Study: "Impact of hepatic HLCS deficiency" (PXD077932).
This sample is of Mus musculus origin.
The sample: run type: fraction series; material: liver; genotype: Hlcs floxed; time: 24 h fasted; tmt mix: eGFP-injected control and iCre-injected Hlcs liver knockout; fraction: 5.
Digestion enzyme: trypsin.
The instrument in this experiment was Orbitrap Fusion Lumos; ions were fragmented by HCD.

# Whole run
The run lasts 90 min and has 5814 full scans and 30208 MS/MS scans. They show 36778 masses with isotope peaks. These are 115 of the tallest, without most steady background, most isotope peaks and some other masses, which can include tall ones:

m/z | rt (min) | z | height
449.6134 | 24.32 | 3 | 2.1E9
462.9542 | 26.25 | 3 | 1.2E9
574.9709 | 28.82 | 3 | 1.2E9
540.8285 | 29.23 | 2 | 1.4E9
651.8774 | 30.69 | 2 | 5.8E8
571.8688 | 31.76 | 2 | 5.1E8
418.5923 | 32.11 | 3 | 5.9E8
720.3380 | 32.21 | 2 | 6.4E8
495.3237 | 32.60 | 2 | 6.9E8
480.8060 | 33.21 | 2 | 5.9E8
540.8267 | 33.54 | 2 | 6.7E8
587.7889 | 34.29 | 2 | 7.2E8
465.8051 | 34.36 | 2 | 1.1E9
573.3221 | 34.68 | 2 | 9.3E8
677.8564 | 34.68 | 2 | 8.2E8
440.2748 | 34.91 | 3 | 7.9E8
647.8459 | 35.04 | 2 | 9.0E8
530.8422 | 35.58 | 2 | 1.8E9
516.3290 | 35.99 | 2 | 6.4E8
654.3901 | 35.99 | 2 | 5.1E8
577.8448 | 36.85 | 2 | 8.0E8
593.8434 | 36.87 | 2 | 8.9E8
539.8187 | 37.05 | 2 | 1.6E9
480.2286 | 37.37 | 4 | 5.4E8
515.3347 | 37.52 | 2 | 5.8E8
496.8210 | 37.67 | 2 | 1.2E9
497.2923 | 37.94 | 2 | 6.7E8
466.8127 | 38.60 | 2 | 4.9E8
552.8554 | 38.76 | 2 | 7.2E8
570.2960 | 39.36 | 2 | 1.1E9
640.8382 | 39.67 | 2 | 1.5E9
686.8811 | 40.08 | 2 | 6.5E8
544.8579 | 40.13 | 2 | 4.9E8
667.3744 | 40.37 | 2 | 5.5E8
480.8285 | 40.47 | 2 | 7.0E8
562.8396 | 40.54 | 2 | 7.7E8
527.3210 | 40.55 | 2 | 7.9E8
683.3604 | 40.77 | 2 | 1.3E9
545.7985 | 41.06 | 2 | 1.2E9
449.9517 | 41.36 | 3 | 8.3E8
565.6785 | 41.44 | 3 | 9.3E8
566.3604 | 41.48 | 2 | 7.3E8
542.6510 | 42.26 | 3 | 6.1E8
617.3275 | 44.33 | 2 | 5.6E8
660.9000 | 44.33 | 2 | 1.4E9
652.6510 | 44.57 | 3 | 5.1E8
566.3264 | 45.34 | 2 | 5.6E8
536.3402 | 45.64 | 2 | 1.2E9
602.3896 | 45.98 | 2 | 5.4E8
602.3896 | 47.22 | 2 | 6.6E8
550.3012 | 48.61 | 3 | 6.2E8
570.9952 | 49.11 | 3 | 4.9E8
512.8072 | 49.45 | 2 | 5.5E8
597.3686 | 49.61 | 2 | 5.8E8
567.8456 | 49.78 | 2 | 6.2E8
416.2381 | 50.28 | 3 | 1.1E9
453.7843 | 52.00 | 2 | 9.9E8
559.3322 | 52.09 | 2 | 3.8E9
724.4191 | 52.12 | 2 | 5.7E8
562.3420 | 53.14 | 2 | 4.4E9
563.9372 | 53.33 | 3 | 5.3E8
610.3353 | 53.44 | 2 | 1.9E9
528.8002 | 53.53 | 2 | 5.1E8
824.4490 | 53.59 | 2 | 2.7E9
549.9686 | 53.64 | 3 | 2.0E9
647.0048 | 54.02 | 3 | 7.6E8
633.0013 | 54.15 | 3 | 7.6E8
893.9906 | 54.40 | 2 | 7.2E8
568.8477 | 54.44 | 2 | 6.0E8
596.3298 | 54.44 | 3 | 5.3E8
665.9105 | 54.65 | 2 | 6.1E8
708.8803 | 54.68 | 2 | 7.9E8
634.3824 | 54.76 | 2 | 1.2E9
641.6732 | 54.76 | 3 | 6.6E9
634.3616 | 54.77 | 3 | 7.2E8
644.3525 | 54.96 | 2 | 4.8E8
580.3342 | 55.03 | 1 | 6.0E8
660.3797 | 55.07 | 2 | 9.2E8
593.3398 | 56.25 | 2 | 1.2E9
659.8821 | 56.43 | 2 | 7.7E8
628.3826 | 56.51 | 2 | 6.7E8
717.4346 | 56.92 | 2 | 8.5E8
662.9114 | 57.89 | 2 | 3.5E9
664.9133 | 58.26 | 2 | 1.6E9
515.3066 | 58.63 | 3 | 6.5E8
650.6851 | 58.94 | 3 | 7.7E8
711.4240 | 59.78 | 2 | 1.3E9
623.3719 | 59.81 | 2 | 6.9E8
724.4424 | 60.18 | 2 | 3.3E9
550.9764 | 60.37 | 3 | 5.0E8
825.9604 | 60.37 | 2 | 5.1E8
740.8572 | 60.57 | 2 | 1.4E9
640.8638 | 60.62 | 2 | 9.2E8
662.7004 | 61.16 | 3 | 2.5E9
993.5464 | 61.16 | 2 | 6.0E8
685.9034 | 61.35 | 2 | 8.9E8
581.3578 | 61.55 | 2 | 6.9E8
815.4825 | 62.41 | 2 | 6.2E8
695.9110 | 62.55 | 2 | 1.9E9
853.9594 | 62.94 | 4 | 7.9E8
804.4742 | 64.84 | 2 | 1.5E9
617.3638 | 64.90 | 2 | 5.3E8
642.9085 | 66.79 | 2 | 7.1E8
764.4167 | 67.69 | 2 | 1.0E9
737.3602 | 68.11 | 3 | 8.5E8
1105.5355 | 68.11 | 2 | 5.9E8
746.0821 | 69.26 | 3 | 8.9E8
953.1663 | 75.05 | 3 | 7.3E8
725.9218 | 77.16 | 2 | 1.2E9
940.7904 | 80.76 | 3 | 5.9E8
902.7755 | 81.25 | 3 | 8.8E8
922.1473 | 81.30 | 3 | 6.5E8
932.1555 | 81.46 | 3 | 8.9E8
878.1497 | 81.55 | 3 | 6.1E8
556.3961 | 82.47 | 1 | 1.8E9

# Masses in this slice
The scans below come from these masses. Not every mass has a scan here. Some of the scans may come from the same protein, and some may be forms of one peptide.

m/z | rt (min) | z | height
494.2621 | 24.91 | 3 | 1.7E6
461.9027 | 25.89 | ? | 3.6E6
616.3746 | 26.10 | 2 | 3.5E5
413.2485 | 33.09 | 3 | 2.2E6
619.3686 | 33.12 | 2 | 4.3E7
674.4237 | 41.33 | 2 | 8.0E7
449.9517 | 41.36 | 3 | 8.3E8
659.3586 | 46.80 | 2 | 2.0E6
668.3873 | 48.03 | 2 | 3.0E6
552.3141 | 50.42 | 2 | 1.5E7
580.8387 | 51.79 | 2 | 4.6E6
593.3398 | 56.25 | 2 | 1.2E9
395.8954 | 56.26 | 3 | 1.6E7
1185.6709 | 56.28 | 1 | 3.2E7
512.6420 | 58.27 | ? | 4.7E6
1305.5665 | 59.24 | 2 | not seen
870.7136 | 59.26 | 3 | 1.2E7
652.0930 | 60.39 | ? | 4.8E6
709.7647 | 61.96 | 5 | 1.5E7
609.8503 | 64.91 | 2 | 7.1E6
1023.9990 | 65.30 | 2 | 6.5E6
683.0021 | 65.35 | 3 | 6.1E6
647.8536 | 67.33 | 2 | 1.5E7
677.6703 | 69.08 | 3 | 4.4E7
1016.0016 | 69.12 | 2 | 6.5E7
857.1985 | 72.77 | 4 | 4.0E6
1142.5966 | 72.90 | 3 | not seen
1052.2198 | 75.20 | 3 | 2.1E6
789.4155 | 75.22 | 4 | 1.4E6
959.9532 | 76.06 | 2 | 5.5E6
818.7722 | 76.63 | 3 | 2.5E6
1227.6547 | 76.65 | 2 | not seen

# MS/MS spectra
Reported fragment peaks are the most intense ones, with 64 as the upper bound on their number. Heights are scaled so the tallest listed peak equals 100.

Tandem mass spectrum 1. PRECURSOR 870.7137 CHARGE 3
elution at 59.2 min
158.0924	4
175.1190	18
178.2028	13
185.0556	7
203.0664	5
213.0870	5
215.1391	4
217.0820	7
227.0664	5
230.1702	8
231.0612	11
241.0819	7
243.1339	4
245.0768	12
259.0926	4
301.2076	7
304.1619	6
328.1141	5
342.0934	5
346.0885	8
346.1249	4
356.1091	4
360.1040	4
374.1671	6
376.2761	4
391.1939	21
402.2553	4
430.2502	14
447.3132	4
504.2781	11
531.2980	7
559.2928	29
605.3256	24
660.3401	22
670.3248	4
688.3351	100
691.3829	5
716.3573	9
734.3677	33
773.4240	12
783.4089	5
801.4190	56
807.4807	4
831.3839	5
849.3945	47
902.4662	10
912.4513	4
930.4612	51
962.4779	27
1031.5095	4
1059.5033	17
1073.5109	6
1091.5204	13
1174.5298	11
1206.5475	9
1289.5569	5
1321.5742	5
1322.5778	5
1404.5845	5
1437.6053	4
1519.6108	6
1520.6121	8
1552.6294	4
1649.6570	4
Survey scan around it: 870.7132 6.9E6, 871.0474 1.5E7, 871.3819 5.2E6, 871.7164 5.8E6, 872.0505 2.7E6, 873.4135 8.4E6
Peak identities:
ion	m/z
b4	688.3351
b5	801.4190
b6	930.4612
y7	849.3945
y6	734.3677
b3	559.2928
y8	962.4779
y5	605.3256
a4	660.3401
y3	391.1939
y1	175.1190
b7	1059.5033
b2	430.2502
y9	1091.5204
ED internal	245.0768
a5	773.4240
b8	1174.5298
DD internal	231.0612
y4	504.2781
a6	902.4662
y10	1206.5475
y6-H2O	716.3573
cleaved tag	230.1702
DDD internal	346.0885
b11 isotope	1520.6121
SE internal	217.0820
a3	531.2980
EE-H2O internal	241.0819
b1	301.2076
b11	1519.6108
y3-NH3	374.1671
y9-H2O	1073.5109
y2	304.1619
y11 isotope	1322.5778
y11	1321.5742
b10	1404.5845
DD-CO internal	203.0664
EDD-H2O internal	342.0934
y7-H2O	831.3839
DET-H2O internal	328.1141
b9	1289.5569
ED-H2O internal	227.0664
b5-H2O	783.4089
EDD internal	360.1040
DET internal	346.1249
a2	402.2553
EE internal	259.0926
EL internal	243.1339
TL internal	215.1391
y1-NH3	158.0924
b4-H2O	670.3248
a7	1031.5095
b6-H2O	912.4513
Top candidate: [+229.1629]-AEEELEEDDDDELDETLSER
ID confidence: 0.99
Competing matches: n/a

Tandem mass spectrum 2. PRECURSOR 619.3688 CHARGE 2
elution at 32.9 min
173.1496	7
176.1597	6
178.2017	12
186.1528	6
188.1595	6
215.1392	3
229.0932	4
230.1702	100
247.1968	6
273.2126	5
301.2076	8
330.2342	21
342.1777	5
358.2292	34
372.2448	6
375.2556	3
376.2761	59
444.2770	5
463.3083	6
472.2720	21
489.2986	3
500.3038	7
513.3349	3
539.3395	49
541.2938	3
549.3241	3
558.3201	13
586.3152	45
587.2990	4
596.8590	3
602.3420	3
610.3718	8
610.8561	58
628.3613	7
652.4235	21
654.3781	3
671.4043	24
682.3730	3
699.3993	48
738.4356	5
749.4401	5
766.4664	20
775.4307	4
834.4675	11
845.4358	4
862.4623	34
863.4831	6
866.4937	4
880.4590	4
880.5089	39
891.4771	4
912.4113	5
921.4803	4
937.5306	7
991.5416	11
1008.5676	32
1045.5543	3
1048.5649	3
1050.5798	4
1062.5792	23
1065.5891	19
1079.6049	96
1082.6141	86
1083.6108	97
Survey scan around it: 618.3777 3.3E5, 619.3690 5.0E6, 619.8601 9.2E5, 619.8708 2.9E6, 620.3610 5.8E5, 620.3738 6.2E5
Peak identities:
ion	m/z
cleaved tag	230.1702
y1	376.2761
precursor-NH3²⁺	610.8561
b6	862.4623
a6	834.4675
y3	610.3718
b1	301.2076
b4	628.3613
y6	937.5306
b3	500.3038
y2	463.3083
b2	372.2448
a1	273.2126
y4	738.4356
y5	866.4937
b5	775.4307
b6-NH3	845.4358
Top candidate: [+229.1629]-AAQQFSK[+229.1629]
ID confidence: 0.99
Competing matches: n/a

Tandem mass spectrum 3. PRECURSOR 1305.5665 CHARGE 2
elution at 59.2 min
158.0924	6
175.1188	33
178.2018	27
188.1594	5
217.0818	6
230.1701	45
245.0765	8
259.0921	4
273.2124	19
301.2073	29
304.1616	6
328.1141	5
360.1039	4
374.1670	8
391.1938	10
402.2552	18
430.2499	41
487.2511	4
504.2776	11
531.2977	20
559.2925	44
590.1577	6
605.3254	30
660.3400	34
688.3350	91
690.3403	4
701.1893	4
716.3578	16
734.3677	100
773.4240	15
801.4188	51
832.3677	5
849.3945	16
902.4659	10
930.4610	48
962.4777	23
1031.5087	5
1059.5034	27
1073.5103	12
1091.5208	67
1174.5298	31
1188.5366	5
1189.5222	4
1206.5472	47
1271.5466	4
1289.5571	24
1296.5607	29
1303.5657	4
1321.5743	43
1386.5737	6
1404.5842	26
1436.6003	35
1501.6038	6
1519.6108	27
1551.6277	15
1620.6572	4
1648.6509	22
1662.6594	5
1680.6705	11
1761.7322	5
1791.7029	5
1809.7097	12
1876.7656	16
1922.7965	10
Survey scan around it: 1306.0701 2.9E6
The same neutral mass as scan 1, at another charge and at about the same time. The peaks in common include that scan's y4, y5, y6, y7, y8, y9, y10 and y11.
Peak identities:
ion	m/z
y6	734.3677
b4	688.3350
y9	1091.5208
b5	801.4188
b6	930.4610
y10	1206.5472
cleaved tag	230.1701
b3	559.2925
y11	1321.5743
b2	430.2499
y12	1436.6003
a4	660.3400
y1	175.1188
b8	1174.5298
y5	605.3254
precursor-H2O²⁺	1296.5607
b1	301.2073
b7	1059.5034
b11	1519.6108
b10	1404.5842
b9	1289.5571
y8	962.4777
b12	1648.6509
a3	531.2977
a1	273.2124
a2	402.2552
y7	849.3945
y6-H2O	716.3578
b14	1876.7656
y13	1551.6277
a5	773.4240
y9-H2O	1073.5103
y15	1809.7097
y14	1680.6705
y4	504.2776
y3	391.1938
a6	902.4659
y16	1922.7965
y3-NH3	374.1670
ED internal	245.0765
b10-H2O	1386.5737
y2	304.1616
b11-H2O	1501.6038
SE internal	217.0818
y1-NH3	158.0924
y14-H2O	1662.6594
y15-H2O	1791.7029
y7-NH3	832.3677
b13	1761.7322
a7	1031.5087
y10-H2O	1188.5366
a12	1620.6572
y11-H2O	1303.5657
b9-H2O	1271.5466
y10-NH3	1189.5222
EDD internal	360.1039
EE internal	259.0921
y4-NH3	487.2511
Top candidate: [+229.1629]-AEEELEEDDDDELDETLSER
ID confidence: 0.99
Competing matches: n/a

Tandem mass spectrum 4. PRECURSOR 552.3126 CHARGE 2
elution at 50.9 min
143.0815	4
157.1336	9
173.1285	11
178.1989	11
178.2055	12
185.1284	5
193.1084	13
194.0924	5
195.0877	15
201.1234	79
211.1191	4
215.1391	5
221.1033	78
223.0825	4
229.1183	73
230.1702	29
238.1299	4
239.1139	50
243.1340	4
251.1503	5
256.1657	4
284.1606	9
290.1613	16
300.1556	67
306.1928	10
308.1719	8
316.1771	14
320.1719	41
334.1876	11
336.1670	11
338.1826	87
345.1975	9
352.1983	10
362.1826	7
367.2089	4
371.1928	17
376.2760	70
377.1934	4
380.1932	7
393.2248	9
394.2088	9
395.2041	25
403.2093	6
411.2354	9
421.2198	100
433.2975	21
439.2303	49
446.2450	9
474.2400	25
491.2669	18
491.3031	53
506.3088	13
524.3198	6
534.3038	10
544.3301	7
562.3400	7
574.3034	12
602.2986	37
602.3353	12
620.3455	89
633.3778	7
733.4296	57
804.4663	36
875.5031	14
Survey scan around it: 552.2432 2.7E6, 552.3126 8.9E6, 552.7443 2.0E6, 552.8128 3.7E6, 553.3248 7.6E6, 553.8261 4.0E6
Peak identities:
ion	m/z
y3	620.3455
a2	201.1234
b2	229.1183
y1	376.2760
b3	300.1556
y4	733.4296
y2	491.3031
y5	804.4663
cleaved tag	230.1702
b4	371.1928
y6	875.5031
y3-H2O	602.3353
LAA internal	256.1657
Top candidate: DLAALEDK[+229.1629]
ID confidence: 0.99
Competing matches: n/a

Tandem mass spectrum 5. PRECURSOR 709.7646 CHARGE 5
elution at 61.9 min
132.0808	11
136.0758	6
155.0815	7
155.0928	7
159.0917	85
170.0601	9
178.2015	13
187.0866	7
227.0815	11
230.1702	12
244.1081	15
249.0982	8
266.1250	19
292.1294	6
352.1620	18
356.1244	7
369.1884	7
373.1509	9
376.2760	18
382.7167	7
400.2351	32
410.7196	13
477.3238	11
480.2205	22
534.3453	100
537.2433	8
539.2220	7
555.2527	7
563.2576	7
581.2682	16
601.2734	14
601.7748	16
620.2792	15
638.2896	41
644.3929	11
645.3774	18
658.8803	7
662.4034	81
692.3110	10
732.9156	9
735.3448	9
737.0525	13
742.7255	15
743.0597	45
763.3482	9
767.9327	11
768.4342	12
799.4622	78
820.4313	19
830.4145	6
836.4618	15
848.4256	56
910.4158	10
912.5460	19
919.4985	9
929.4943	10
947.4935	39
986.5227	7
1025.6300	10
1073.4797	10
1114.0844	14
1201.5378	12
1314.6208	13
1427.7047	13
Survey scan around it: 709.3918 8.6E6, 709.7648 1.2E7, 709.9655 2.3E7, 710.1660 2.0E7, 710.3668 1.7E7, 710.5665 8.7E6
Peak identities: -
Top candidate: no confident match

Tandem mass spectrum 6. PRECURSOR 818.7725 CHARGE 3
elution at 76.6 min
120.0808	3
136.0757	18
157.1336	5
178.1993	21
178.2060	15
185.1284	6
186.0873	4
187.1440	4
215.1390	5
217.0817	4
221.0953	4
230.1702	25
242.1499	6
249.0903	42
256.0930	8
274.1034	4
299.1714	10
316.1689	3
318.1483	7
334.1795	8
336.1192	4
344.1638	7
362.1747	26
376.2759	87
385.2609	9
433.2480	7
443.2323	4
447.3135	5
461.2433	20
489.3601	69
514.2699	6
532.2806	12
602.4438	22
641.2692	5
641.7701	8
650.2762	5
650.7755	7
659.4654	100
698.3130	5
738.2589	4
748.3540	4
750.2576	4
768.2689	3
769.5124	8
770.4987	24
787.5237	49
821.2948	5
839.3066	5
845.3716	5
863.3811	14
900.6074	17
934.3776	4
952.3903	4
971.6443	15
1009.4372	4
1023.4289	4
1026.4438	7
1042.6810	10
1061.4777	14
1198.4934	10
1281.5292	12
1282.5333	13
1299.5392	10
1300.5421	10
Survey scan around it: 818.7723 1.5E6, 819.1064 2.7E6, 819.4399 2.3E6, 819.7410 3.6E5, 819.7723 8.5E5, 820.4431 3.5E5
Peak identities:
ion	m/z
y4	659.4654
y1	376.2759
y2	489.3601
y5	787.5237
b2	249.0903
b3	362.1747
cleaved tag	230.1702
y5-NH3	770.4987
y3	602.4438
b4	461.2433
immonium Y	136.0757
y6	900.6074
y7	971.6443
b8	863.3811
b12-H2O isotope	1282.5333
b12-H2O	1281.5292
b5	532.2806
IQG internal	299.1714
y8	1042.6810
b12 isotope	1300.5421
b11	1198.4934
b12	1299.5392
GDT-H2O internal	256.0930
a3	334.1795
a4	433.2480
b9	1026.4438
b3-H2O	344.1638
IQ internal	242.1499
b5-H2O	514.2699
LA internal	185.1284
LA-CO internal	157.1336
b8-H2O	845.3716
TL internal	215.1390
b4-H2O	443.2323
DYG internal	336.1192
TL-CO internal	187.1440
b7	748.3540
QG internal	186.0873
a2	221.0953
GDT internal	274.1034
SE internal	217.0817
Top candidate: M[+15.9949]TLVASEDYGDTLAAIQGLLK[+229.1629]
ID confidence: 0.99
Competing matches: n/a

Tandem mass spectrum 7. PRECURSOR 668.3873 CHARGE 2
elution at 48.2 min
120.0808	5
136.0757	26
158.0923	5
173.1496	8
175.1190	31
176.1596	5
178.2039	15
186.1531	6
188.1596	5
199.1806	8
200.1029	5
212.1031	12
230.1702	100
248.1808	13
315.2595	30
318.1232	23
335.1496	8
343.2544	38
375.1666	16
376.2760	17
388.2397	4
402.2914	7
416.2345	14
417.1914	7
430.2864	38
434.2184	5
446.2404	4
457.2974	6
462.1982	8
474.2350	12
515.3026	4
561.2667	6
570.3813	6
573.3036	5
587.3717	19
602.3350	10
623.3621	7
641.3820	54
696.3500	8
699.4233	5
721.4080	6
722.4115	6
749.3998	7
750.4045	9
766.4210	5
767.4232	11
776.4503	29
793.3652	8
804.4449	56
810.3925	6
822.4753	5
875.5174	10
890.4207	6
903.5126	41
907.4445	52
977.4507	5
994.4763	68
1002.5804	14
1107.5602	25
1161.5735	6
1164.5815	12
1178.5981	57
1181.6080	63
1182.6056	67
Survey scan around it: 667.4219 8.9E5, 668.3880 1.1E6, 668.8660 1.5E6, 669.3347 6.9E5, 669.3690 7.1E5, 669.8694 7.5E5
Peak identities:
ion	m/z
cleaved tag	230.1702
y6-NH3	804.4449
y7-NH3	903.5126
y4	587.3717
y1	376.2760
b2	416.2345
b4	602.3350
b5	749.3998
a5	721.4080
immonium F	120.0808
a2	388.2397
b3	515.3026
Top candidate: [+229.1629]-GEVSFPGGK[+229.1629]
ID confidence: 0.95
Competing matches: n/a
Apparently also in the isolation window: [+229.1629]-LSPNYVVC[+57.0215]R [z=2] - y1 175.1190, y2 335.1496, b2 430.2864, y3 434.2184, b4 641.3820, y5 696.3500, y6 810.3925, y7 907.4445, y8 994.4763, b7 1002.5804

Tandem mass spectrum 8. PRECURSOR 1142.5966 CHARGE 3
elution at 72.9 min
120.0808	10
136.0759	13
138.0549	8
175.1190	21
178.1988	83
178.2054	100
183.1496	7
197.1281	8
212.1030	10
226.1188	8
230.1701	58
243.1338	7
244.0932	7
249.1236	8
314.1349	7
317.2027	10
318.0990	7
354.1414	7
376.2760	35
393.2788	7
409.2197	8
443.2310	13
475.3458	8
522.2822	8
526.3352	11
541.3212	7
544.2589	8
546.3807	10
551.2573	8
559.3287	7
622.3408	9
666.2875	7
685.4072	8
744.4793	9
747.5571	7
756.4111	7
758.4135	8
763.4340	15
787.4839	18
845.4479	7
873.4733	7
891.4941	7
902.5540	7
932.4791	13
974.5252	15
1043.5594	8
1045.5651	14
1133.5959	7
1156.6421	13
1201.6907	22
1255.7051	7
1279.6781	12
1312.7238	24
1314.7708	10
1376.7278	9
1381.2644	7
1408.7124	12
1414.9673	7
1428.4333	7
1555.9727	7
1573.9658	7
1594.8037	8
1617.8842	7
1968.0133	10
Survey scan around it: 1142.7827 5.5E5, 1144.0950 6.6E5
Peak identities:
ion	m/z
cleaved tag	230.1701
y1	175.1190
b8	1156.6421
y7²⁺	443.2310
b23²⁺	1376.7278
b7	1043.5594
b7²⁺	522.2822
b4	685.4072
y9²⁺	544.2589
y4	559.3287
y4-H2O	541.3212
b11²⁺	756.4111
b9	1255.7051
Top candidate: K[+229.1629]PTETQELVQQVLSLATQDSDNPDLRDR
ID confidence: 0.90
Competing matches: n/a

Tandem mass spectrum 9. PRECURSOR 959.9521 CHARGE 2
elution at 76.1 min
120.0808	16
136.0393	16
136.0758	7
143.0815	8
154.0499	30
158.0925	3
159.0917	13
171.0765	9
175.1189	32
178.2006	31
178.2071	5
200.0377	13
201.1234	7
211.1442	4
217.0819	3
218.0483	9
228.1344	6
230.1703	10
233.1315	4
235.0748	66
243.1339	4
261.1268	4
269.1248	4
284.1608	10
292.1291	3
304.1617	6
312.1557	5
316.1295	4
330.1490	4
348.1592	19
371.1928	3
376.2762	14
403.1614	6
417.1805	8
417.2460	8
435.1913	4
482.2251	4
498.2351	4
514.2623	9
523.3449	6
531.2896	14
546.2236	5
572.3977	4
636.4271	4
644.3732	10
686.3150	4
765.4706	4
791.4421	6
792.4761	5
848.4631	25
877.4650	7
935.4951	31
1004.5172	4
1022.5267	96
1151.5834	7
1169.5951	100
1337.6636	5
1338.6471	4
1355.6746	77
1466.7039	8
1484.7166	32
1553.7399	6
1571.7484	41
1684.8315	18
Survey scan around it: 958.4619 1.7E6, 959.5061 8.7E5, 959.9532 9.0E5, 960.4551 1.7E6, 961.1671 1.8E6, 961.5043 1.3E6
Peak identities:
ion	m/z
y10	1169.5951
y9	1022.5267
y11	1355.6746
b2	235.0748
y13	1571.7484
y12	1484.7166
y1	175.1189
y8	935.4951
y7	848.4631
b3	348.1592
y14	1684.8315
immonium F	120.0808
y4	531.2896
immonium W	159.0917
y5	644.3732
b3-CH4SO	284.1608
y4-NH3	514.2623
b2-CH4SO	171.0765
b4-H2O	417.1805
y12-H2O	1466.7039
y3	417.2460
y10-H2O	1151.5834
LS internal	201.1234
SEW internal	403.1614
LN internal	228.1344
y2	304.1617
y13-H2O	1553.7399
y6	791.4421
y11-H2O	1337.6636
b5-H2O	546.2236
b3-H2O	330.1490
b4	435.1913
M[+15.9949]L internal	261.1268
y11-NH3	1338.6471
b6-CH4SO	686.3150
y9-H2O	1004.5172
M[+15.9949]L-CO internal	233.1315
LE internal	243.1339
EW internal	316.1295
SE internal	217.0819
SGF internal	292.1291
y1-NH3	158.0925
b4-CH4SO	371.1928
Top candidate: SM[+15.9949]LSEWFSSGFLNLER
ID confidence: 0.99
Competing matches: n/a

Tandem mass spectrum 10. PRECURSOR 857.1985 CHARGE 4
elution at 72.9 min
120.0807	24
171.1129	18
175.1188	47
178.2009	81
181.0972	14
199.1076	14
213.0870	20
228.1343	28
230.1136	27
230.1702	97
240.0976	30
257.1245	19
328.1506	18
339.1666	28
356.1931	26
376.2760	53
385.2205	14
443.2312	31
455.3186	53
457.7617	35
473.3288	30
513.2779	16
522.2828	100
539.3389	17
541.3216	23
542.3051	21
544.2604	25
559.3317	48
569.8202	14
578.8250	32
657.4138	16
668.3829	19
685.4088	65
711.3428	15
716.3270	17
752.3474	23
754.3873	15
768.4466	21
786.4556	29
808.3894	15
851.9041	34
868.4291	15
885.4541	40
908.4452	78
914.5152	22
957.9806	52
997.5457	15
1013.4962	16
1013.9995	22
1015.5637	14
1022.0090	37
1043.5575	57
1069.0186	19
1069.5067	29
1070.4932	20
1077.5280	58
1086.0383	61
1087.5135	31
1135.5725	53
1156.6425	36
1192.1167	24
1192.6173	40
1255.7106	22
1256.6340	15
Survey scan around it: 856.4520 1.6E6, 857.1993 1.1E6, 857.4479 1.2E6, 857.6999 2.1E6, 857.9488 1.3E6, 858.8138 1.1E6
Same neutral mass as scan 8, at another charge and at about the same time. Recurring here: that scan's b7, b7²⁺, b8, b9, y1, y4, y7²⁺ and y9²⁺.
Peak identities:
ion	m/z
b7²⁺	522.2828
cleaved tag	230.1702
y16²⁺	908.4452
b4	685.4088
y19²⁺	1086.0383
y19-NH3²⁺	1077.5280
b7	1043.5575
b2	455.3186
y20²⁺	1135.5725
y17²⁺	957.9806
y4	559.3317
y1	175.1188
y7	885.4541
y21²⁺ isotope	1192.6173
y18²⁺	1022.0090
b8	1156.6425
b6²⁺	457.7617
y15²⁺	851.9041
b8²⁺	578.8250
y7²⁺	443.2312
y9	1087.5135
b5	786.4556
y9-H2O	1069.5067
VQ internal	228.1343
TQ internal	230.1136
VQQ internal	356.1931
y9²⁺	544.2604
y21²⁺	1192.1167
y4-H2O	541.3216
y18-NH3²⁺ isotope	1013.9995
b6	914.5152
b9	1255.7106
b5-H2O	768.4466
y4-NH3	542.3051
PD internal	213.0870
y9-NH3	1070.4932
QQ internal	257.1245
b4-NH3	668.3829
PT-CO internal	171.1129
PTE internal	328.1506
b3-NH3	539.3389
y12²⁺	716.3270
b7-H2O²⁺	513.2779
y18-NH3²⁺	1013.4962
a4	657.4138
y7-NH3	868.4291
y14²⁺	808.3894
y22²⁺	1256.6340
y6-NH3	754.3873
PT-H2O internal	181.0972
b5-NH3²⁺	385.2205
b8-H2O²⁺	569.8202
a7	1015.5637
PT internal	199.1076
Top candidate: K[+229.1629]PTETQELVQQVLSLATQDSDNPDLRDR
ID confidence: 0.99
Competing matches: n/a

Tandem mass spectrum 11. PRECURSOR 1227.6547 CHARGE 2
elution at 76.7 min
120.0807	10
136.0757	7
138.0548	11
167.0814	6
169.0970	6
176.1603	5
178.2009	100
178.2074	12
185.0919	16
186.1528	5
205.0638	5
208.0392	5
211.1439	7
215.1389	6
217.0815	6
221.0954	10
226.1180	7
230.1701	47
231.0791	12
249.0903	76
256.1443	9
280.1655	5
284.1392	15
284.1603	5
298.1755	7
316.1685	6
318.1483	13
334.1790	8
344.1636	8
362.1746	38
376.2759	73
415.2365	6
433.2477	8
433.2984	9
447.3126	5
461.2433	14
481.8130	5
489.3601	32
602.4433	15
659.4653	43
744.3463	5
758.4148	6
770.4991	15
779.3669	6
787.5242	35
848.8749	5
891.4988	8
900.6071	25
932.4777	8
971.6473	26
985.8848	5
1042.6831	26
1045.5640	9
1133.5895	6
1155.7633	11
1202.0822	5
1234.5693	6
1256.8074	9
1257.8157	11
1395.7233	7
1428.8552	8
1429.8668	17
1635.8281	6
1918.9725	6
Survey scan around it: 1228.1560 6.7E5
Same neutral mass as scan 6, in a different charge state and at about the same time. Recurring here: scan 6's y1, y2, y3, y4, y5, y6, y7 and y8.
Peak identities:
ion	m/z
b2	249.0903
y1	376.2759
cleaved tag	230.1701
y4	659.4653
b3	362.1746
y5	787.5242
y2	489.3601
y8	1042.6831
y7	971.6473
y6	900.6071
b2-CH4SO	185.0919
y5-NH3	770.4991
y3	602.4433
b4	461.2433
b2-H2O	231.0791
y10 isotope	1257.8157
y9	1155.7633
a2	221.0954
y10	1256.8074
a3	334.1790
y12	1428.8552
a4	433.2477
b3-H2O	344.1636
immonium Y	136.0757
b3-CH4SO	298.1755
TL internal	215.1389
SE internal	217.0815
Top candidate: M[+15.9949]TLVASEDYGDTLAAIQGLLK[+229.1629]
ID confidence: 0.99
Competing matches: n/a

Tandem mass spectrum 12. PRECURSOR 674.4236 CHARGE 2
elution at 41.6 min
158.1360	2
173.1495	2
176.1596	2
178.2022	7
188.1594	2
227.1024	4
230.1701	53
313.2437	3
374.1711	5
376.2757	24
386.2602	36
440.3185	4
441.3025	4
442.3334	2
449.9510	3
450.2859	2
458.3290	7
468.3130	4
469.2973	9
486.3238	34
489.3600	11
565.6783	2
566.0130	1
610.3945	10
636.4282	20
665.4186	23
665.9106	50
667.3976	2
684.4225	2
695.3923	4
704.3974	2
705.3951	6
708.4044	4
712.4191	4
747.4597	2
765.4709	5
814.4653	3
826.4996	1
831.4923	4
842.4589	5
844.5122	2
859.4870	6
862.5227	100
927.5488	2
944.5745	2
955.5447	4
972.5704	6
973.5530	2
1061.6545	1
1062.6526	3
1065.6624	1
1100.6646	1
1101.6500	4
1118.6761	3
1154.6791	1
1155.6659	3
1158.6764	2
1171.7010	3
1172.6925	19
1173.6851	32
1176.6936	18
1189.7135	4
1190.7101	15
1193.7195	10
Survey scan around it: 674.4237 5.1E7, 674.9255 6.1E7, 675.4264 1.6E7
Peak identities:
ion	m/z
y5	862.5227
cleaved tag	230.1701
precursor-NH3²⁺	665.9106
b2	486.3238
y1	376.2757
precursor-H2O²⁺	665.4186
y3	636.4282
y2	489.3600
y6²⁺	610.3945
b2-NH3	469.2973
a2	458.3290
b5	859.4870
b6	972.5704
PEF internal	374.1711
y4	765.4709
b5-NH3	842.4589
b4	712.4191
b2-H2O	468.3130
b4-NH3	695.3923
b6-NH3	955.5447
a5	831.4923
PE internal	227.1024
a6	944.5745
y5-H2O	844.5122
a4	684.4225
y4-H2O	747.4597
Top candidate: QK[+229.1629]PEFLK[+229.1629]
ID confidence: 0.99
Competing matches: n/a

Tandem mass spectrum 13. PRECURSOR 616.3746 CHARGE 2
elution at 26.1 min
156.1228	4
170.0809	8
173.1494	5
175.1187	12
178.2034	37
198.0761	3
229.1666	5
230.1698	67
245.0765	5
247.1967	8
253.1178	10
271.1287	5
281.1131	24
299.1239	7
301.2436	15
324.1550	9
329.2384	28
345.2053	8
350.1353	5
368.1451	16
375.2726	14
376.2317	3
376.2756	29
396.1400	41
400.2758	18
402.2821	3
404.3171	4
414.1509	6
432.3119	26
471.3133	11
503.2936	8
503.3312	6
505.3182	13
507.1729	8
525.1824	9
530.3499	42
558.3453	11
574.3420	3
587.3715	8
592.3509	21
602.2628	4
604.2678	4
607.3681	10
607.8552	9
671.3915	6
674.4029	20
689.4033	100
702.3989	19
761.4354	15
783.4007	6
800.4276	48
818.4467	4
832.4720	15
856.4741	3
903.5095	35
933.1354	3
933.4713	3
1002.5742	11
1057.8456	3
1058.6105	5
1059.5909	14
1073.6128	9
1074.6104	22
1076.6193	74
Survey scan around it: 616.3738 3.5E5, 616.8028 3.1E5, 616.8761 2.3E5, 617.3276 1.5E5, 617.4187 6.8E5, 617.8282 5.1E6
Peak identities:
ion	m/z
cleaved tag	230.1698
y3	530.3499
y8	903.5095
y1	376.2756
b1	329.2384
y5	674.4029
b6	702.3989
b2	400.2758
y6	761.4354
y7	832.4720
a1	301.2436
b3	471.3133
b4	558.3453
precursor-H2O²⁺	607.3681
precursor-NH3²⁺	607.8552
b8	856.4741
Top candidate: [+229.1629]-VAASGSPGK[+229.1629]
ID confidence: 0.98
Competing matches: n/a

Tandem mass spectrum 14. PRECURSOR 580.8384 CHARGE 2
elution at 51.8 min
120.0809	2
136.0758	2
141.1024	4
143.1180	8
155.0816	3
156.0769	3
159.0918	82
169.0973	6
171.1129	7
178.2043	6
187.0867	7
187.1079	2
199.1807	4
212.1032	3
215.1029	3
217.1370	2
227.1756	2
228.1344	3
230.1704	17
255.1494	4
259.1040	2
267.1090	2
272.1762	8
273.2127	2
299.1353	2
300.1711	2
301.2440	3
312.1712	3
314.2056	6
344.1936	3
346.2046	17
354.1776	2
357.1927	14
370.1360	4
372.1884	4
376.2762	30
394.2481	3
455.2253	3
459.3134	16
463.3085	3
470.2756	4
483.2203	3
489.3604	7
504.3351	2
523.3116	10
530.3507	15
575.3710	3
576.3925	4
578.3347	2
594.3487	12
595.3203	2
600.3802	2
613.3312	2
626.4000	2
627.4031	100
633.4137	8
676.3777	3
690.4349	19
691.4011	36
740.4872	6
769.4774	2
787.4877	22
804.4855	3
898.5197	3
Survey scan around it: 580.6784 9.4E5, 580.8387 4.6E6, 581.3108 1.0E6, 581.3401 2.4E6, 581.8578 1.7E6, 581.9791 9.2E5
Peak identities:
ion	m/z
y4-CH4SO	627.4031
immonium W	159.0918
y4	691.4011
y1	376.2762
cleaved tag	230.1704
y4²⁺	346.2046
y2-CH4SO	459.3134
y3-CH4SO	530.3507
b3	357.1927
y3	594.3487
y2	523.3116
a2	143.1180
b2	171.1129
y5-CH4SO	740.4872
y4-CH4SO²⁺	314.2056
b4	470.2756
y5	804.4855
Top candidate: AVWLPAM[+15.9949]K[+229.1629]
ID confidence: 0.99
Competing matches: n/a

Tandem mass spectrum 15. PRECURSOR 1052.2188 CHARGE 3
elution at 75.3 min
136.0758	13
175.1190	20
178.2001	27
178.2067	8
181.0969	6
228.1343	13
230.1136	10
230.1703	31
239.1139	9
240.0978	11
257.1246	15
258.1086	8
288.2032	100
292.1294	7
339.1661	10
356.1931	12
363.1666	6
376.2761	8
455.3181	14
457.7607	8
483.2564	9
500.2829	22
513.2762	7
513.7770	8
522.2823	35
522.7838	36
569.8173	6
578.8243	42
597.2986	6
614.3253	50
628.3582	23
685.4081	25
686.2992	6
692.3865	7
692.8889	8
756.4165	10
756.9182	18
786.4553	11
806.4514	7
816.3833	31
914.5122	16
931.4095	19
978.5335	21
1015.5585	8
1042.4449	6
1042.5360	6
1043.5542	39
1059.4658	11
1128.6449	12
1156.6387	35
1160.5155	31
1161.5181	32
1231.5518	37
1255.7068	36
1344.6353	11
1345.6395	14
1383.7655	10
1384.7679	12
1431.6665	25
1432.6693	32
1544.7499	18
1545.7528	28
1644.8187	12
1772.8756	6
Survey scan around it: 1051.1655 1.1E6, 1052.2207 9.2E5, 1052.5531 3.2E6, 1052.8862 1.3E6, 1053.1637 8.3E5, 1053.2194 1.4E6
Compared with scan 10, the neutral mass is about 271.13 Da lighter. The peaks in common include scan 10's b6, b6²⁺, b7, b7²⁺, b8, b8²⁺, b9 and y1. Moved by the same mass: that scan's y4 to 288.2032 (y2 here), y7 to 614.3253 (y5 here), y9 to 816.3833 (y7 here).
Peak identities:
ion	m/z
y2	288.2032
y5	614.3253
b8²⁺	578.8243
b7	1043.5542
y11	1231.5518
b9	1255.7068
b7²⁺ isotope	522.7838
b7²⁺	522.2823
b8	1156.6387
y13 isotope	1432.6693
y10 isotope	1161.5181
y10	1160.5155
y7	816.3833
cleaved tag	230.1703
y14 isotope	1545.7528
y13	1431.6665
b4	685.4081
b9²⁺	628.3582
y4	500.2829
y1	175.1190
y8	931.4095
y14	1544.7499
b11²⁺ isotope	756.9182
b6	914.5122
QQ internal	257.1246
b2	455.3181
y12 isotope	1345.6395
VQ internal	228.1343
b10 isotope	1384.7679
a8	1128.6449
VQQ internal	356.1931
QE-H2O internal	240.0978
y9	1059.4658
y12	1344.6353
b5	786.4553
b10	1383.7655
b11²⁺	756.4165
TQ internal	230.1136
y4-NH3	483.2564
b6²⁺	457.7607
b10²⁺ isotope	692.8889
a7	1015.5585
QE internal	258.1086
b7-H2O²⁺ isotope	513.7770
b7-H2O²⁺	513.2762
b10²⁺	692.3865
y9-NH3	1042.4449
y5-NH3	597.2986
b8-H2O²⁺	569.8173
PTETQE internal	686.2992
Top candidate: K[+229.1629]PTETQELVQQVLSLATQDSDNPDLR
ID confidence: 0.95
Competing matches: n/a

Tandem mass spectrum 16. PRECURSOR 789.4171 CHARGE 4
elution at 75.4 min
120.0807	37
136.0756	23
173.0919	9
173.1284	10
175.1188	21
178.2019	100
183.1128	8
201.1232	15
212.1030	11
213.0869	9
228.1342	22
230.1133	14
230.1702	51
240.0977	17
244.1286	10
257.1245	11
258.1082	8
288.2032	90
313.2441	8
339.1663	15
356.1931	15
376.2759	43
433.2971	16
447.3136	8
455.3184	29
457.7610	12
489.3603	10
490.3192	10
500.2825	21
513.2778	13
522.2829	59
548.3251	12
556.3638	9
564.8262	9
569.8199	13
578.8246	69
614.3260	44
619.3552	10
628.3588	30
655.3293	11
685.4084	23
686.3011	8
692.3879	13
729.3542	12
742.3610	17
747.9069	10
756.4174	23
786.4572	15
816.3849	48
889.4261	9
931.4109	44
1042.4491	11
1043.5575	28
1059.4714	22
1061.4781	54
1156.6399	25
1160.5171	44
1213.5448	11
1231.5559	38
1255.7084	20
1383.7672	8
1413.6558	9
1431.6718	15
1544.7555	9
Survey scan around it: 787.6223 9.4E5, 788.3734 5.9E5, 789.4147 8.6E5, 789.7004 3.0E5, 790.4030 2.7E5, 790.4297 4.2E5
Same neutral mass as scan 15, in a different charge state and at about the same time. Shared peaks include scan 15's y5, y7, y8, y9, y10, y11, y13 and y14.
Peak identities:
ion	m/z
y2	288.2032
b8²⁺	578.8246
b7²⁺	522.2829
cleaved tag	230.1702
y7	816.3849
y8	931.4109
y5	614.3260
y10	1160.5171
y11	1231.5559
b9²⁺	628.3588
b2	455.3184
b7	1043.5575
b8	1156.6399
b4	685.4084
b11²⁺	756.4174
y9	1059.4714
VQ internal	228.1342
y1	175.1188
y4	500.2825
b9	1255.7084
QE-H2O internal	240.0977
LS internal	201.1232
y13	1431.6718
VQQ internal	356.1931
b5	786.4572
TQ internal	230.1133
b7-H2O²⁺	513.2778
b8-H2O²⁺	569.8199
b10²⁺	692.3879
b6²⁺	457.7610
y6	729.3542
QQ internal	257.1245
y9-NH3	1042.4491
y11-H2O	1213.5448
NP internal	212.1030
LS-CO internal	173.1284
b11-NH3²⁺	747.9069
b9-H2O²⁺	619.3552
y14	1544.7555
y13-H2O	1413.6558
AT internal	173.0919
PD internal	213.0869
b3	556.3638
b10	1383.7672
QE internal	258.1082
PTETQE internal	686.3011
LS-H2O internal	183.1128
Top candidate: K[+229.1629]PTETQELVQQVLSLATQDSDNPDLR
ID confidence: 0.99
Competing matches: n/a

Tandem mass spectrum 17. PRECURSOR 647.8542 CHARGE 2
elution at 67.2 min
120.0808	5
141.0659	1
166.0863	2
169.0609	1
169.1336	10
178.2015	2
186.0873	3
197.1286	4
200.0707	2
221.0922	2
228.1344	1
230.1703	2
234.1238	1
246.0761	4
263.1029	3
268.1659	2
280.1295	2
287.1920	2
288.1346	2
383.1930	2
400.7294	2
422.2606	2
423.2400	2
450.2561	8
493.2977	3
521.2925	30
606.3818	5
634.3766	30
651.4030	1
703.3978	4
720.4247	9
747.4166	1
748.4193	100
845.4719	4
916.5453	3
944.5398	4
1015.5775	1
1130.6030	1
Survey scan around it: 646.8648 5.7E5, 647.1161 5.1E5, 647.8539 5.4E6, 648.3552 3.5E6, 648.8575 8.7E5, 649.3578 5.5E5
Peak identities:
ion	m/z
b5	748.4193
b3	521.2925
b4	634.3766
PV-CO internal	169.1336
a5	720.4247
b2	450.2561
a4	606.3818
immonium F	120.0808
b6	845.4719
b7	944.5398
PV internal	197.1286
a3	493.2977
y2-NH3	263.1029
a7	916.5453
AN internal	186.0873
PVA internal	268.1659
a2	422.2606
y2	280.1295
b1	287.1920
cleaved tag	230.1703
y1	166.0863
LN internal	228.1344
b8	1015.5775
Top candidate: [+229.1629]-GYALNPVANF
ID confidence: 0.99
Competing matches: n/a

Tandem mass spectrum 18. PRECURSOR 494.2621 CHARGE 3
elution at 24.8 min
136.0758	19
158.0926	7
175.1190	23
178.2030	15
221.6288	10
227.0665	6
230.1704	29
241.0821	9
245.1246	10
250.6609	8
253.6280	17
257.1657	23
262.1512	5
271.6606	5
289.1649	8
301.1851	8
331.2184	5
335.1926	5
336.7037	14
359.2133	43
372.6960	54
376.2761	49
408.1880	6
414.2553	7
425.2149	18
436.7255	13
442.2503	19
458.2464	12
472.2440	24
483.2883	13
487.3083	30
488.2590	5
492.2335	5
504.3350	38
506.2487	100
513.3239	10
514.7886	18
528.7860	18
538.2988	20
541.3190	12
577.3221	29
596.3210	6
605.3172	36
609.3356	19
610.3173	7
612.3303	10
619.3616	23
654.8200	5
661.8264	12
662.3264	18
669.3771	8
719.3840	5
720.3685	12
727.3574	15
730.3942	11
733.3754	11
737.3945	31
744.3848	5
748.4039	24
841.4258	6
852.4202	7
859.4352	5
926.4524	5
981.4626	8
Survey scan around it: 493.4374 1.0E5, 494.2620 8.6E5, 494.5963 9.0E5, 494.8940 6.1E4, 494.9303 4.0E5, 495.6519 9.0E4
Peak identities:
ion	m/z
b5²⁺	372.6960
y6	737.3945
cleaved tag	230.1704
b7²⁺	472.2440
y1	175.1190
y4	538.2988
y5	609.3356
immonium Y	136.0758
y3	425.2149
b8²⁺	528.7860
b5-NH3	727.3574
b3-NH3	483.2883
b6²⁺	436.7255
y6-NH3	720.3685
b4-NH3	612.3303
y2-NH3	245.1246
y8	981.4626
b3²⁺	250.6609
y7	852.4202
b9²⁺	610.3173
y1-NH3	158.0926
y3-NH3	408.1880
b7-NH3	926.4524
y6-H2O	719.3840
y2	262.1512
b5	744.3848
precursor-H2O³⁺	488.2590
Top candidate: [+229.1629]-GGREDQALYSR
ID confidence: 0.99
Competing matches: n/a
Apparently also in the isolation window: [+229.1629]-EM[+15.9949]VQEDQK[+229.1629] [z=3] - y1 376.2761, y2 504.3350, b2 506.2487, b3 605.3172, y3 619.3616, b4 733.3754, y4 748.4039

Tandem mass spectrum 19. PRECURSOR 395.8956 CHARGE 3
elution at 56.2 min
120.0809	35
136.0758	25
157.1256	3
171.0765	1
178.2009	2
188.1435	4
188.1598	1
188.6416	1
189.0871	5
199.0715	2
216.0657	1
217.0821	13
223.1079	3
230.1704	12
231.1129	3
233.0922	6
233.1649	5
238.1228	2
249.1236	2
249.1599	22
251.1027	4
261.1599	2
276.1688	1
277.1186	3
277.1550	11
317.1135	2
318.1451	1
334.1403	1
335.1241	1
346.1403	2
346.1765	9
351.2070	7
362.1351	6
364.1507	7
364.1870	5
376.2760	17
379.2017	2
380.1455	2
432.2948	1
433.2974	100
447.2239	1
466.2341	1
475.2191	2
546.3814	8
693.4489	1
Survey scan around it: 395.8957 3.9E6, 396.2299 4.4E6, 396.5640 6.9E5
Peak identities:
ion	m/z
y2	433.2974
immonium F	120.0809
immonium Y	136.0758
a2	249.1599
y1	376.2760
SE internal	217.0821
cleaved tag	230.1704
b2	277.1550
b3-H2O	346.1765
y3	546.3814
SEF internal	364.1507
YS-H2O internal	233.0922
YSE-H2O internal	362.1351
SE-CO internal	189.0871
b3	364.1870
FL-CO internal	233.1649
YS internal	251.1027
EF internal	277.1186
YS-CO internal	223.1079
SE-H2O internal	199.0715
EF-CO internal	249.1236
YSE internal	380.1455
FL internal	261.1599
SEF-H2O internal	346.1403
b4-H2O	475.2191
y1²⁺	188.6416
EFLG internal	447.2239
y4	693.4489
Top candidate: LYSEFLGK[+229.1629]
ID confidence: 0.99
Competing matches: n/a

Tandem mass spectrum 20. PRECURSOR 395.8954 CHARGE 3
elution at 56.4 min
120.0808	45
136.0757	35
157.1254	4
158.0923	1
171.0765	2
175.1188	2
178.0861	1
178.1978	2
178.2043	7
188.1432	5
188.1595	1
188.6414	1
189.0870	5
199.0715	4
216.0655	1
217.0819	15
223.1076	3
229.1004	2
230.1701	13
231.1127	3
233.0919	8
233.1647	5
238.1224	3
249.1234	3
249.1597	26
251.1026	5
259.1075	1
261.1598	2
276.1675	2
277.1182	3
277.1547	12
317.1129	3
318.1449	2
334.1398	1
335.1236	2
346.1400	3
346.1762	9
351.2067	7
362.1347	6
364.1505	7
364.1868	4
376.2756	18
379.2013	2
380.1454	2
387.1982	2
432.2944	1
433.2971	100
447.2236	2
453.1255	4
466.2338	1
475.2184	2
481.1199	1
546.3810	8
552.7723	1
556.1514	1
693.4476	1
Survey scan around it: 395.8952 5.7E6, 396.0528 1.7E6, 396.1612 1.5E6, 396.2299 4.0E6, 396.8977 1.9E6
Same precursor as scan 19 and at about the same time. Recurring here: scan 19's b2, b3, y1, y1²⁺, y2, y3 and y4.
Peak identities:
ion	m/z
y2	433.2971
immonium F	120.0808
immonium Y	136.0757
a2	249.1597
y1	376.2756
SE internal	217.0819
cleaved tag	230.1701
b2	277.1547
b3-H2O	346.1762
YS-H2O internal	233.0919
y3	546.3810
SEF internal	364.1505
YSE-H2O internal	362.1347
SE-CO internal	189.0870
FL-CO internal	233.1647
YS internal	251.1026
b3	364.1868
SE-H2O internal	199.0715
YS-CO internal	223.1076
EF internal	277.1182
SEF-H2O internal	346.1400
EF-CO internal	249.1234
YSE internal	380.1454
FL internal	261.1598
b4-H2O	475.2184
EFLG internal	447.2236
y4	693.4476
y1²⁺	188.6414
EF-H2O internal	259.1075
Top candidate: LYSEFLGK[+229.1629]
ID confidence: 0.99
Competing matches: n/a

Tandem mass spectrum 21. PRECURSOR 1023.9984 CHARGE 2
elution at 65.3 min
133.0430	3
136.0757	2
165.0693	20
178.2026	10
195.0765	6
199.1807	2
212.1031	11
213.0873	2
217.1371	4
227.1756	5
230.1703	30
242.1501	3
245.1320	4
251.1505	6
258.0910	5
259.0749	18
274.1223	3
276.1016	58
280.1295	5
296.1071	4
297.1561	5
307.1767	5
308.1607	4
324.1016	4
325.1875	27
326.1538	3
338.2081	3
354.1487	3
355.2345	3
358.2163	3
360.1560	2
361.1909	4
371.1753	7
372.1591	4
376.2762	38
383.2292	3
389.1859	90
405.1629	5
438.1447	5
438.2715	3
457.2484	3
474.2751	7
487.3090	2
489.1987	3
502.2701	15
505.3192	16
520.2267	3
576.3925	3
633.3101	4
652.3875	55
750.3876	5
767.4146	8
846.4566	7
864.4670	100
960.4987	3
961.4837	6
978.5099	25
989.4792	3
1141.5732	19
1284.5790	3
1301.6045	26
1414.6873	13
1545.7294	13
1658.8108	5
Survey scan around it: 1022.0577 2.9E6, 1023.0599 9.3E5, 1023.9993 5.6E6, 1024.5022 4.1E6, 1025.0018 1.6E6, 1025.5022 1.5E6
Peak identities:
ion	m/z
y5	864.4670
b3	389.1859
b2	276.1016
y3	652.3875
y1	376.2762
cleaved tag	230.1703
b3-CH4SO	325.1875
y8	1301.6045
y6	978.5099
y7	1141.5732
b2-NH3	259.0749
y2	505.3192
b4	502.2701
y9	1414.6873
y10	1545.7294
b2-CH4SO	212.1031
y4	767.4146
a4	474.2751
b3-H2O	371.1753
y5-H2O	846.4566
y6-NH3	961.4837
C[+57.0215]YN internal	438.1447
MLC[+57.0215] internal	405.1629
y4-NH3	750.3876
LI internal	227.1756
b2-H2O	258.0910
y11	1658.8108
b3-NH3	372.1591
C[+57.0215]Y-CO internal	296.1071
IM internal	245.1320
IM-CO internal	217.1371
b5	633.3101
a3	361.1909
C[+57.0215]Y internal	324.1016
y8-NH3	1284.5790
LIM internal	358.2163
LC[+57.0215] internal	274.1223
b4-CH4SO	438.2715
QLI internal	355.2345
QL internal	242.1501
immonium C(cam)	133.0430
PDFE internal	489.1987
y6-H2O	960.4987
LI-CO internal	199.1807
PDF internal	360.1560
y2-H2O	487.3090
PD internal	213.0873
immonium Y	136.0757
Top candidate: M[+15.9949]QLIMLC[+57.0215]YNPDFEK[+229.1629]
ID confidence: 0.99
Competing matches: n/a

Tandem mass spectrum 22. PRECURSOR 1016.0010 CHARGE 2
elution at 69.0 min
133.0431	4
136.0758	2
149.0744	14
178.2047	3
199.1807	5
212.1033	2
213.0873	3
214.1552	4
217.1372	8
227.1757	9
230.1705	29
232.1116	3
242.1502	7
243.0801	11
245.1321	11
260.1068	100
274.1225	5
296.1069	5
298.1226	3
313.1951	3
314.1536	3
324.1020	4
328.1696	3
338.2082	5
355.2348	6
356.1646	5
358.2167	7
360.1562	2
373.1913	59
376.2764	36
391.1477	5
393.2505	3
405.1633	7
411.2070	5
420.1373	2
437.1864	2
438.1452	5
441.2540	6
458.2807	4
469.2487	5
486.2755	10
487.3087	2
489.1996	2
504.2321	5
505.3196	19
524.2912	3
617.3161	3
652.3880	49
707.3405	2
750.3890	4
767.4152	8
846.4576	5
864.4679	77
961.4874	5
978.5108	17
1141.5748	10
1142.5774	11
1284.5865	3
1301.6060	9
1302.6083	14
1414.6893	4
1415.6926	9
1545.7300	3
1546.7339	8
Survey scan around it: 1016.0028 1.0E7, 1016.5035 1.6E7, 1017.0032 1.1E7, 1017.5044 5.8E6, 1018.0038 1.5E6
Against scan 21, the neutral mass is about 15.99 Da lighter. The peaks in common include that scan's y3, y4, y5, y6, y7, y8, y9 and y10. Moved by the same mass: scan 21's b2 to 260.1068, b3 to 373.1913, b4 to 486.2755, b5 to 617.3161.
Peak identities:
ion	m/z
b2	260.1068
y5	864.4679
b3	373.1913
y3	652.3880
y1	376.2764
cleaved tag	230.1705
y2	505.3196
y6	978.5108
y8 isotope	1302.6083
b2-NH3	243.0801
y7 isotope	1142.5774
IM internal	245.1321
y7	1141.5748
b4	486.2755
y8	1301.6060
LI internal	227.1757
IM-CO internal	217.1372
y4	767.4152
LIM internal	358.2167
MLC[+57.0215] internal	405.1633
QL internal	242.1502
QLI internal	355.2348
C[+57.0215]YN internal	438.1452
LC[+57.0215] internal	274.1225
y6-NH3	961.4874
LI-CO internal	199.1807
y5-H2O	846.4576
b3-NH3	356.1646
C[+57.0215]Y-CO internal	296.1069
b4-NH3	469.2487
y9	1414.6893
a4	458.2807
y4-NH3	750.3890
QL-CO internal	214.1552
immonium C(cam)	133.0431
C[+57.0215]Y internal	324.1020
y10	1545.7300
b5	617.3161
a2	232.1116
PD internal	213.0873
y8-NH3	1284.5865
y2-H2O	487.3087
immonium Y	136.0758
PDFE internal	489.1996
PDF internal	360.1562
LC[+57.0215]Y internal	437.1864
NP internal	212.1033
Top candidate: MQLIMLC[+57.0215]YNPDFEK[+229.1629]
ID confidence: 0.99
Competing matches: n/a

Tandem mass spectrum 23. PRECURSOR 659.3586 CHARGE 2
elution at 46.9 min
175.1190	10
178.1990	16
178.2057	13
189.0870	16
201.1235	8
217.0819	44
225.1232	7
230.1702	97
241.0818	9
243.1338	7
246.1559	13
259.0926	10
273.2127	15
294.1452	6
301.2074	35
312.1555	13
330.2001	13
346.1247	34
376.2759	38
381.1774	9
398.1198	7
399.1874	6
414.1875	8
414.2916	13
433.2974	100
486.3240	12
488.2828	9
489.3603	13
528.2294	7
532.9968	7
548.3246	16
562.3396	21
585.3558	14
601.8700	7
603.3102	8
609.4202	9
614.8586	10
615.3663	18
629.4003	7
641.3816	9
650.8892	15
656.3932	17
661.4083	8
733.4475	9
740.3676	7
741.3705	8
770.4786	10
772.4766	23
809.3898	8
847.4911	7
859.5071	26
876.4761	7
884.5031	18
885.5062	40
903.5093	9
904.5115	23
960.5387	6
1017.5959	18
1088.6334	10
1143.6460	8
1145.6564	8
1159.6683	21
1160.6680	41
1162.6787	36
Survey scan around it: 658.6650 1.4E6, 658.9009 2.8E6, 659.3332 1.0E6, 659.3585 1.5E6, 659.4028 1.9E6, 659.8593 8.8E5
Peak identities:
ion	m/z
y2	433.2974
cleaved tag	230.1702
b2	217.0819
y1	376.2759
b3	346.1247
y6	859.5071
y5	772.4766
y3	562.3396
a2	189.0870
y4-H2O	641.3816
b5-H2O	528.2294
Top candidate: SEELSLPEGK[+229.1629]
ID confidence: 0.99
Competing matches: n/a

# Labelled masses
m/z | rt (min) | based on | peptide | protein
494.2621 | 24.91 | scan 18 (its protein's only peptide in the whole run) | [+229.1629]-GGREDQALYSR | Dnph1 (rests on one peptide)
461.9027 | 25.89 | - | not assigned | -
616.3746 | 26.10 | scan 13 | [+229.1629]-VAASGSPGK[+229.1629] | Zc3hav1
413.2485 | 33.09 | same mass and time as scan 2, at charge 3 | [+229.1629]-AAQQFSK[+229.1629] | Myo18a
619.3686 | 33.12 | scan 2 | [+229.1629]-AAQQFSK[+229.1629] | Myo18a
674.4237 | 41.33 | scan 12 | QK[+229.1629]PEFLK[+229.1629] | Gstm1 (or a close relative)
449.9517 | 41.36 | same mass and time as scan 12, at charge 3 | QK[+229.1629]PEFLK[+229.1629] | Gstm1 (or a close relative)
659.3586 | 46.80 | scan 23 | SEELSLPEGK[+229.1629] | Myo18a
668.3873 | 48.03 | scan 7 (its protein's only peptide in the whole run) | [+229.1629]-GEVSFPGGK[+229.1629] | Nudt8 (rests on one peptide)
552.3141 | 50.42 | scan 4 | DLAALEDK[+229.1629] | Sptan1
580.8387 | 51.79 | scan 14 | AVWLPAM[+15.9949]K[+229.1629] | Ap1b1
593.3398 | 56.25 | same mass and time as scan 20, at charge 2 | LYSEFLGK[+229.1629] | Gstm1 (or a close relative)
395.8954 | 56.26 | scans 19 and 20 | LYSEFLGK[+229.1629] | Gstm1 (or a close relative)
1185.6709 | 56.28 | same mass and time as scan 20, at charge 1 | LYSEFLGK[+229.1629] | Gstm1 (or a close relative)
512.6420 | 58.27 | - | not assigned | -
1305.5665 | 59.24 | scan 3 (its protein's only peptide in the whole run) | [+229.1629]-AEEELEEDDDDELDETLSER | Tomm22 (rests on one peptide)
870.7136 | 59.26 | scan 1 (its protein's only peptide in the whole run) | [+229.1629]-AEEELEEDDDDELDETLSER | Tomm22 (rests on one peptide)
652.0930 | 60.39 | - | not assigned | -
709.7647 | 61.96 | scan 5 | not assigned | -
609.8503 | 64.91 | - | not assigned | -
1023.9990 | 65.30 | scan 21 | M[+15.9949]QLIMLC[+57.0215]YNPDFEK[+229.1629] | Gstm1
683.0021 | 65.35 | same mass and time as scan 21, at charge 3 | M[+15.9949]QLIMLC[+57.0215]YNPDFEK[+229.1629] | Gstm1
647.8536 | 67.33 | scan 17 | [+229.1629]-GYALNPVANF | Mlycd
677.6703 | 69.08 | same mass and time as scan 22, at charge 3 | MQLIMLC[+57.0215]YNPDFEK[+229.1629] | Gstm1
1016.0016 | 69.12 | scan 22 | MQLIMLC[+57.0215]YNPDFEK[+229.1629] | Gstm1
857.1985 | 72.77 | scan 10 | K[+229.1629]PTETQELVQQVLSLATQDSDNPDLRDR | Ap1b1
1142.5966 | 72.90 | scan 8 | K[+229.1629]PTETQELVQQVLSLATQDSDNPDLRDR | Ap1b1
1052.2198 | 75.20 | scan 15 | K[+229.1629]PTETQELVQQVLSLATQDSDNPDLR | Ap1b1
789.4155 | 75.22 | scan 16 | K[+229.1629]PTETQELVQQVLSLATQDSDNPDLR | Ap1b1
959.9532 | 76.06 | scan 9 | SM[+15.9949]LSEWFSSGFLNLER | Mlycd
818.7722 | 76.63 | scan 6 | M[+15.9949]TLVASEDYGDTLAAIQGLLK[+229.1629] | Sptan1
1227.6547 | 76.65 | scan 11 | M[+15.9949]TLVASEDYGDTLAAIQGLLK[+229.1629] | Sptan1

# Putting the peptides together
- Scans 2 and 23: 2 peptides of Unconventional myosin-XVIIIa (Myo18a, Q9JMH9). These scans cover residues 368-377 and 638-644 of its 2050 residues.
- Scans 4, 6 and 11: 2 peptides of Spectrin alpha chain, non-erythrocytic 1 (Sptan1, P16546). These scans cover residues 303-310 and 1890-1910 of its 2472 residues.
- Scans 8, 10, 14, 15 and 16: 3 peptides of AP-1 complex subunit beta-1 (Ap1b1, O35643). These scans cover residues 495-522 and 718-725 of its 943 residues.
- Scans 9 and 17: 2 peptides of Malonyl-CoA decarboxylase, mitochondrial (Mlycd, Q99J39). These scans cover residues 183-198 and 412-421 of its 492 residues.
- Scans 12, 19, 20, 21 and 22: 3 peptides of Glutathione S-transferase Mu 1 (Gstm1, P10649). These scans cover residues 109-129 and 137-144 of its 218 residues. 2 of the peptides could also come from a close relative.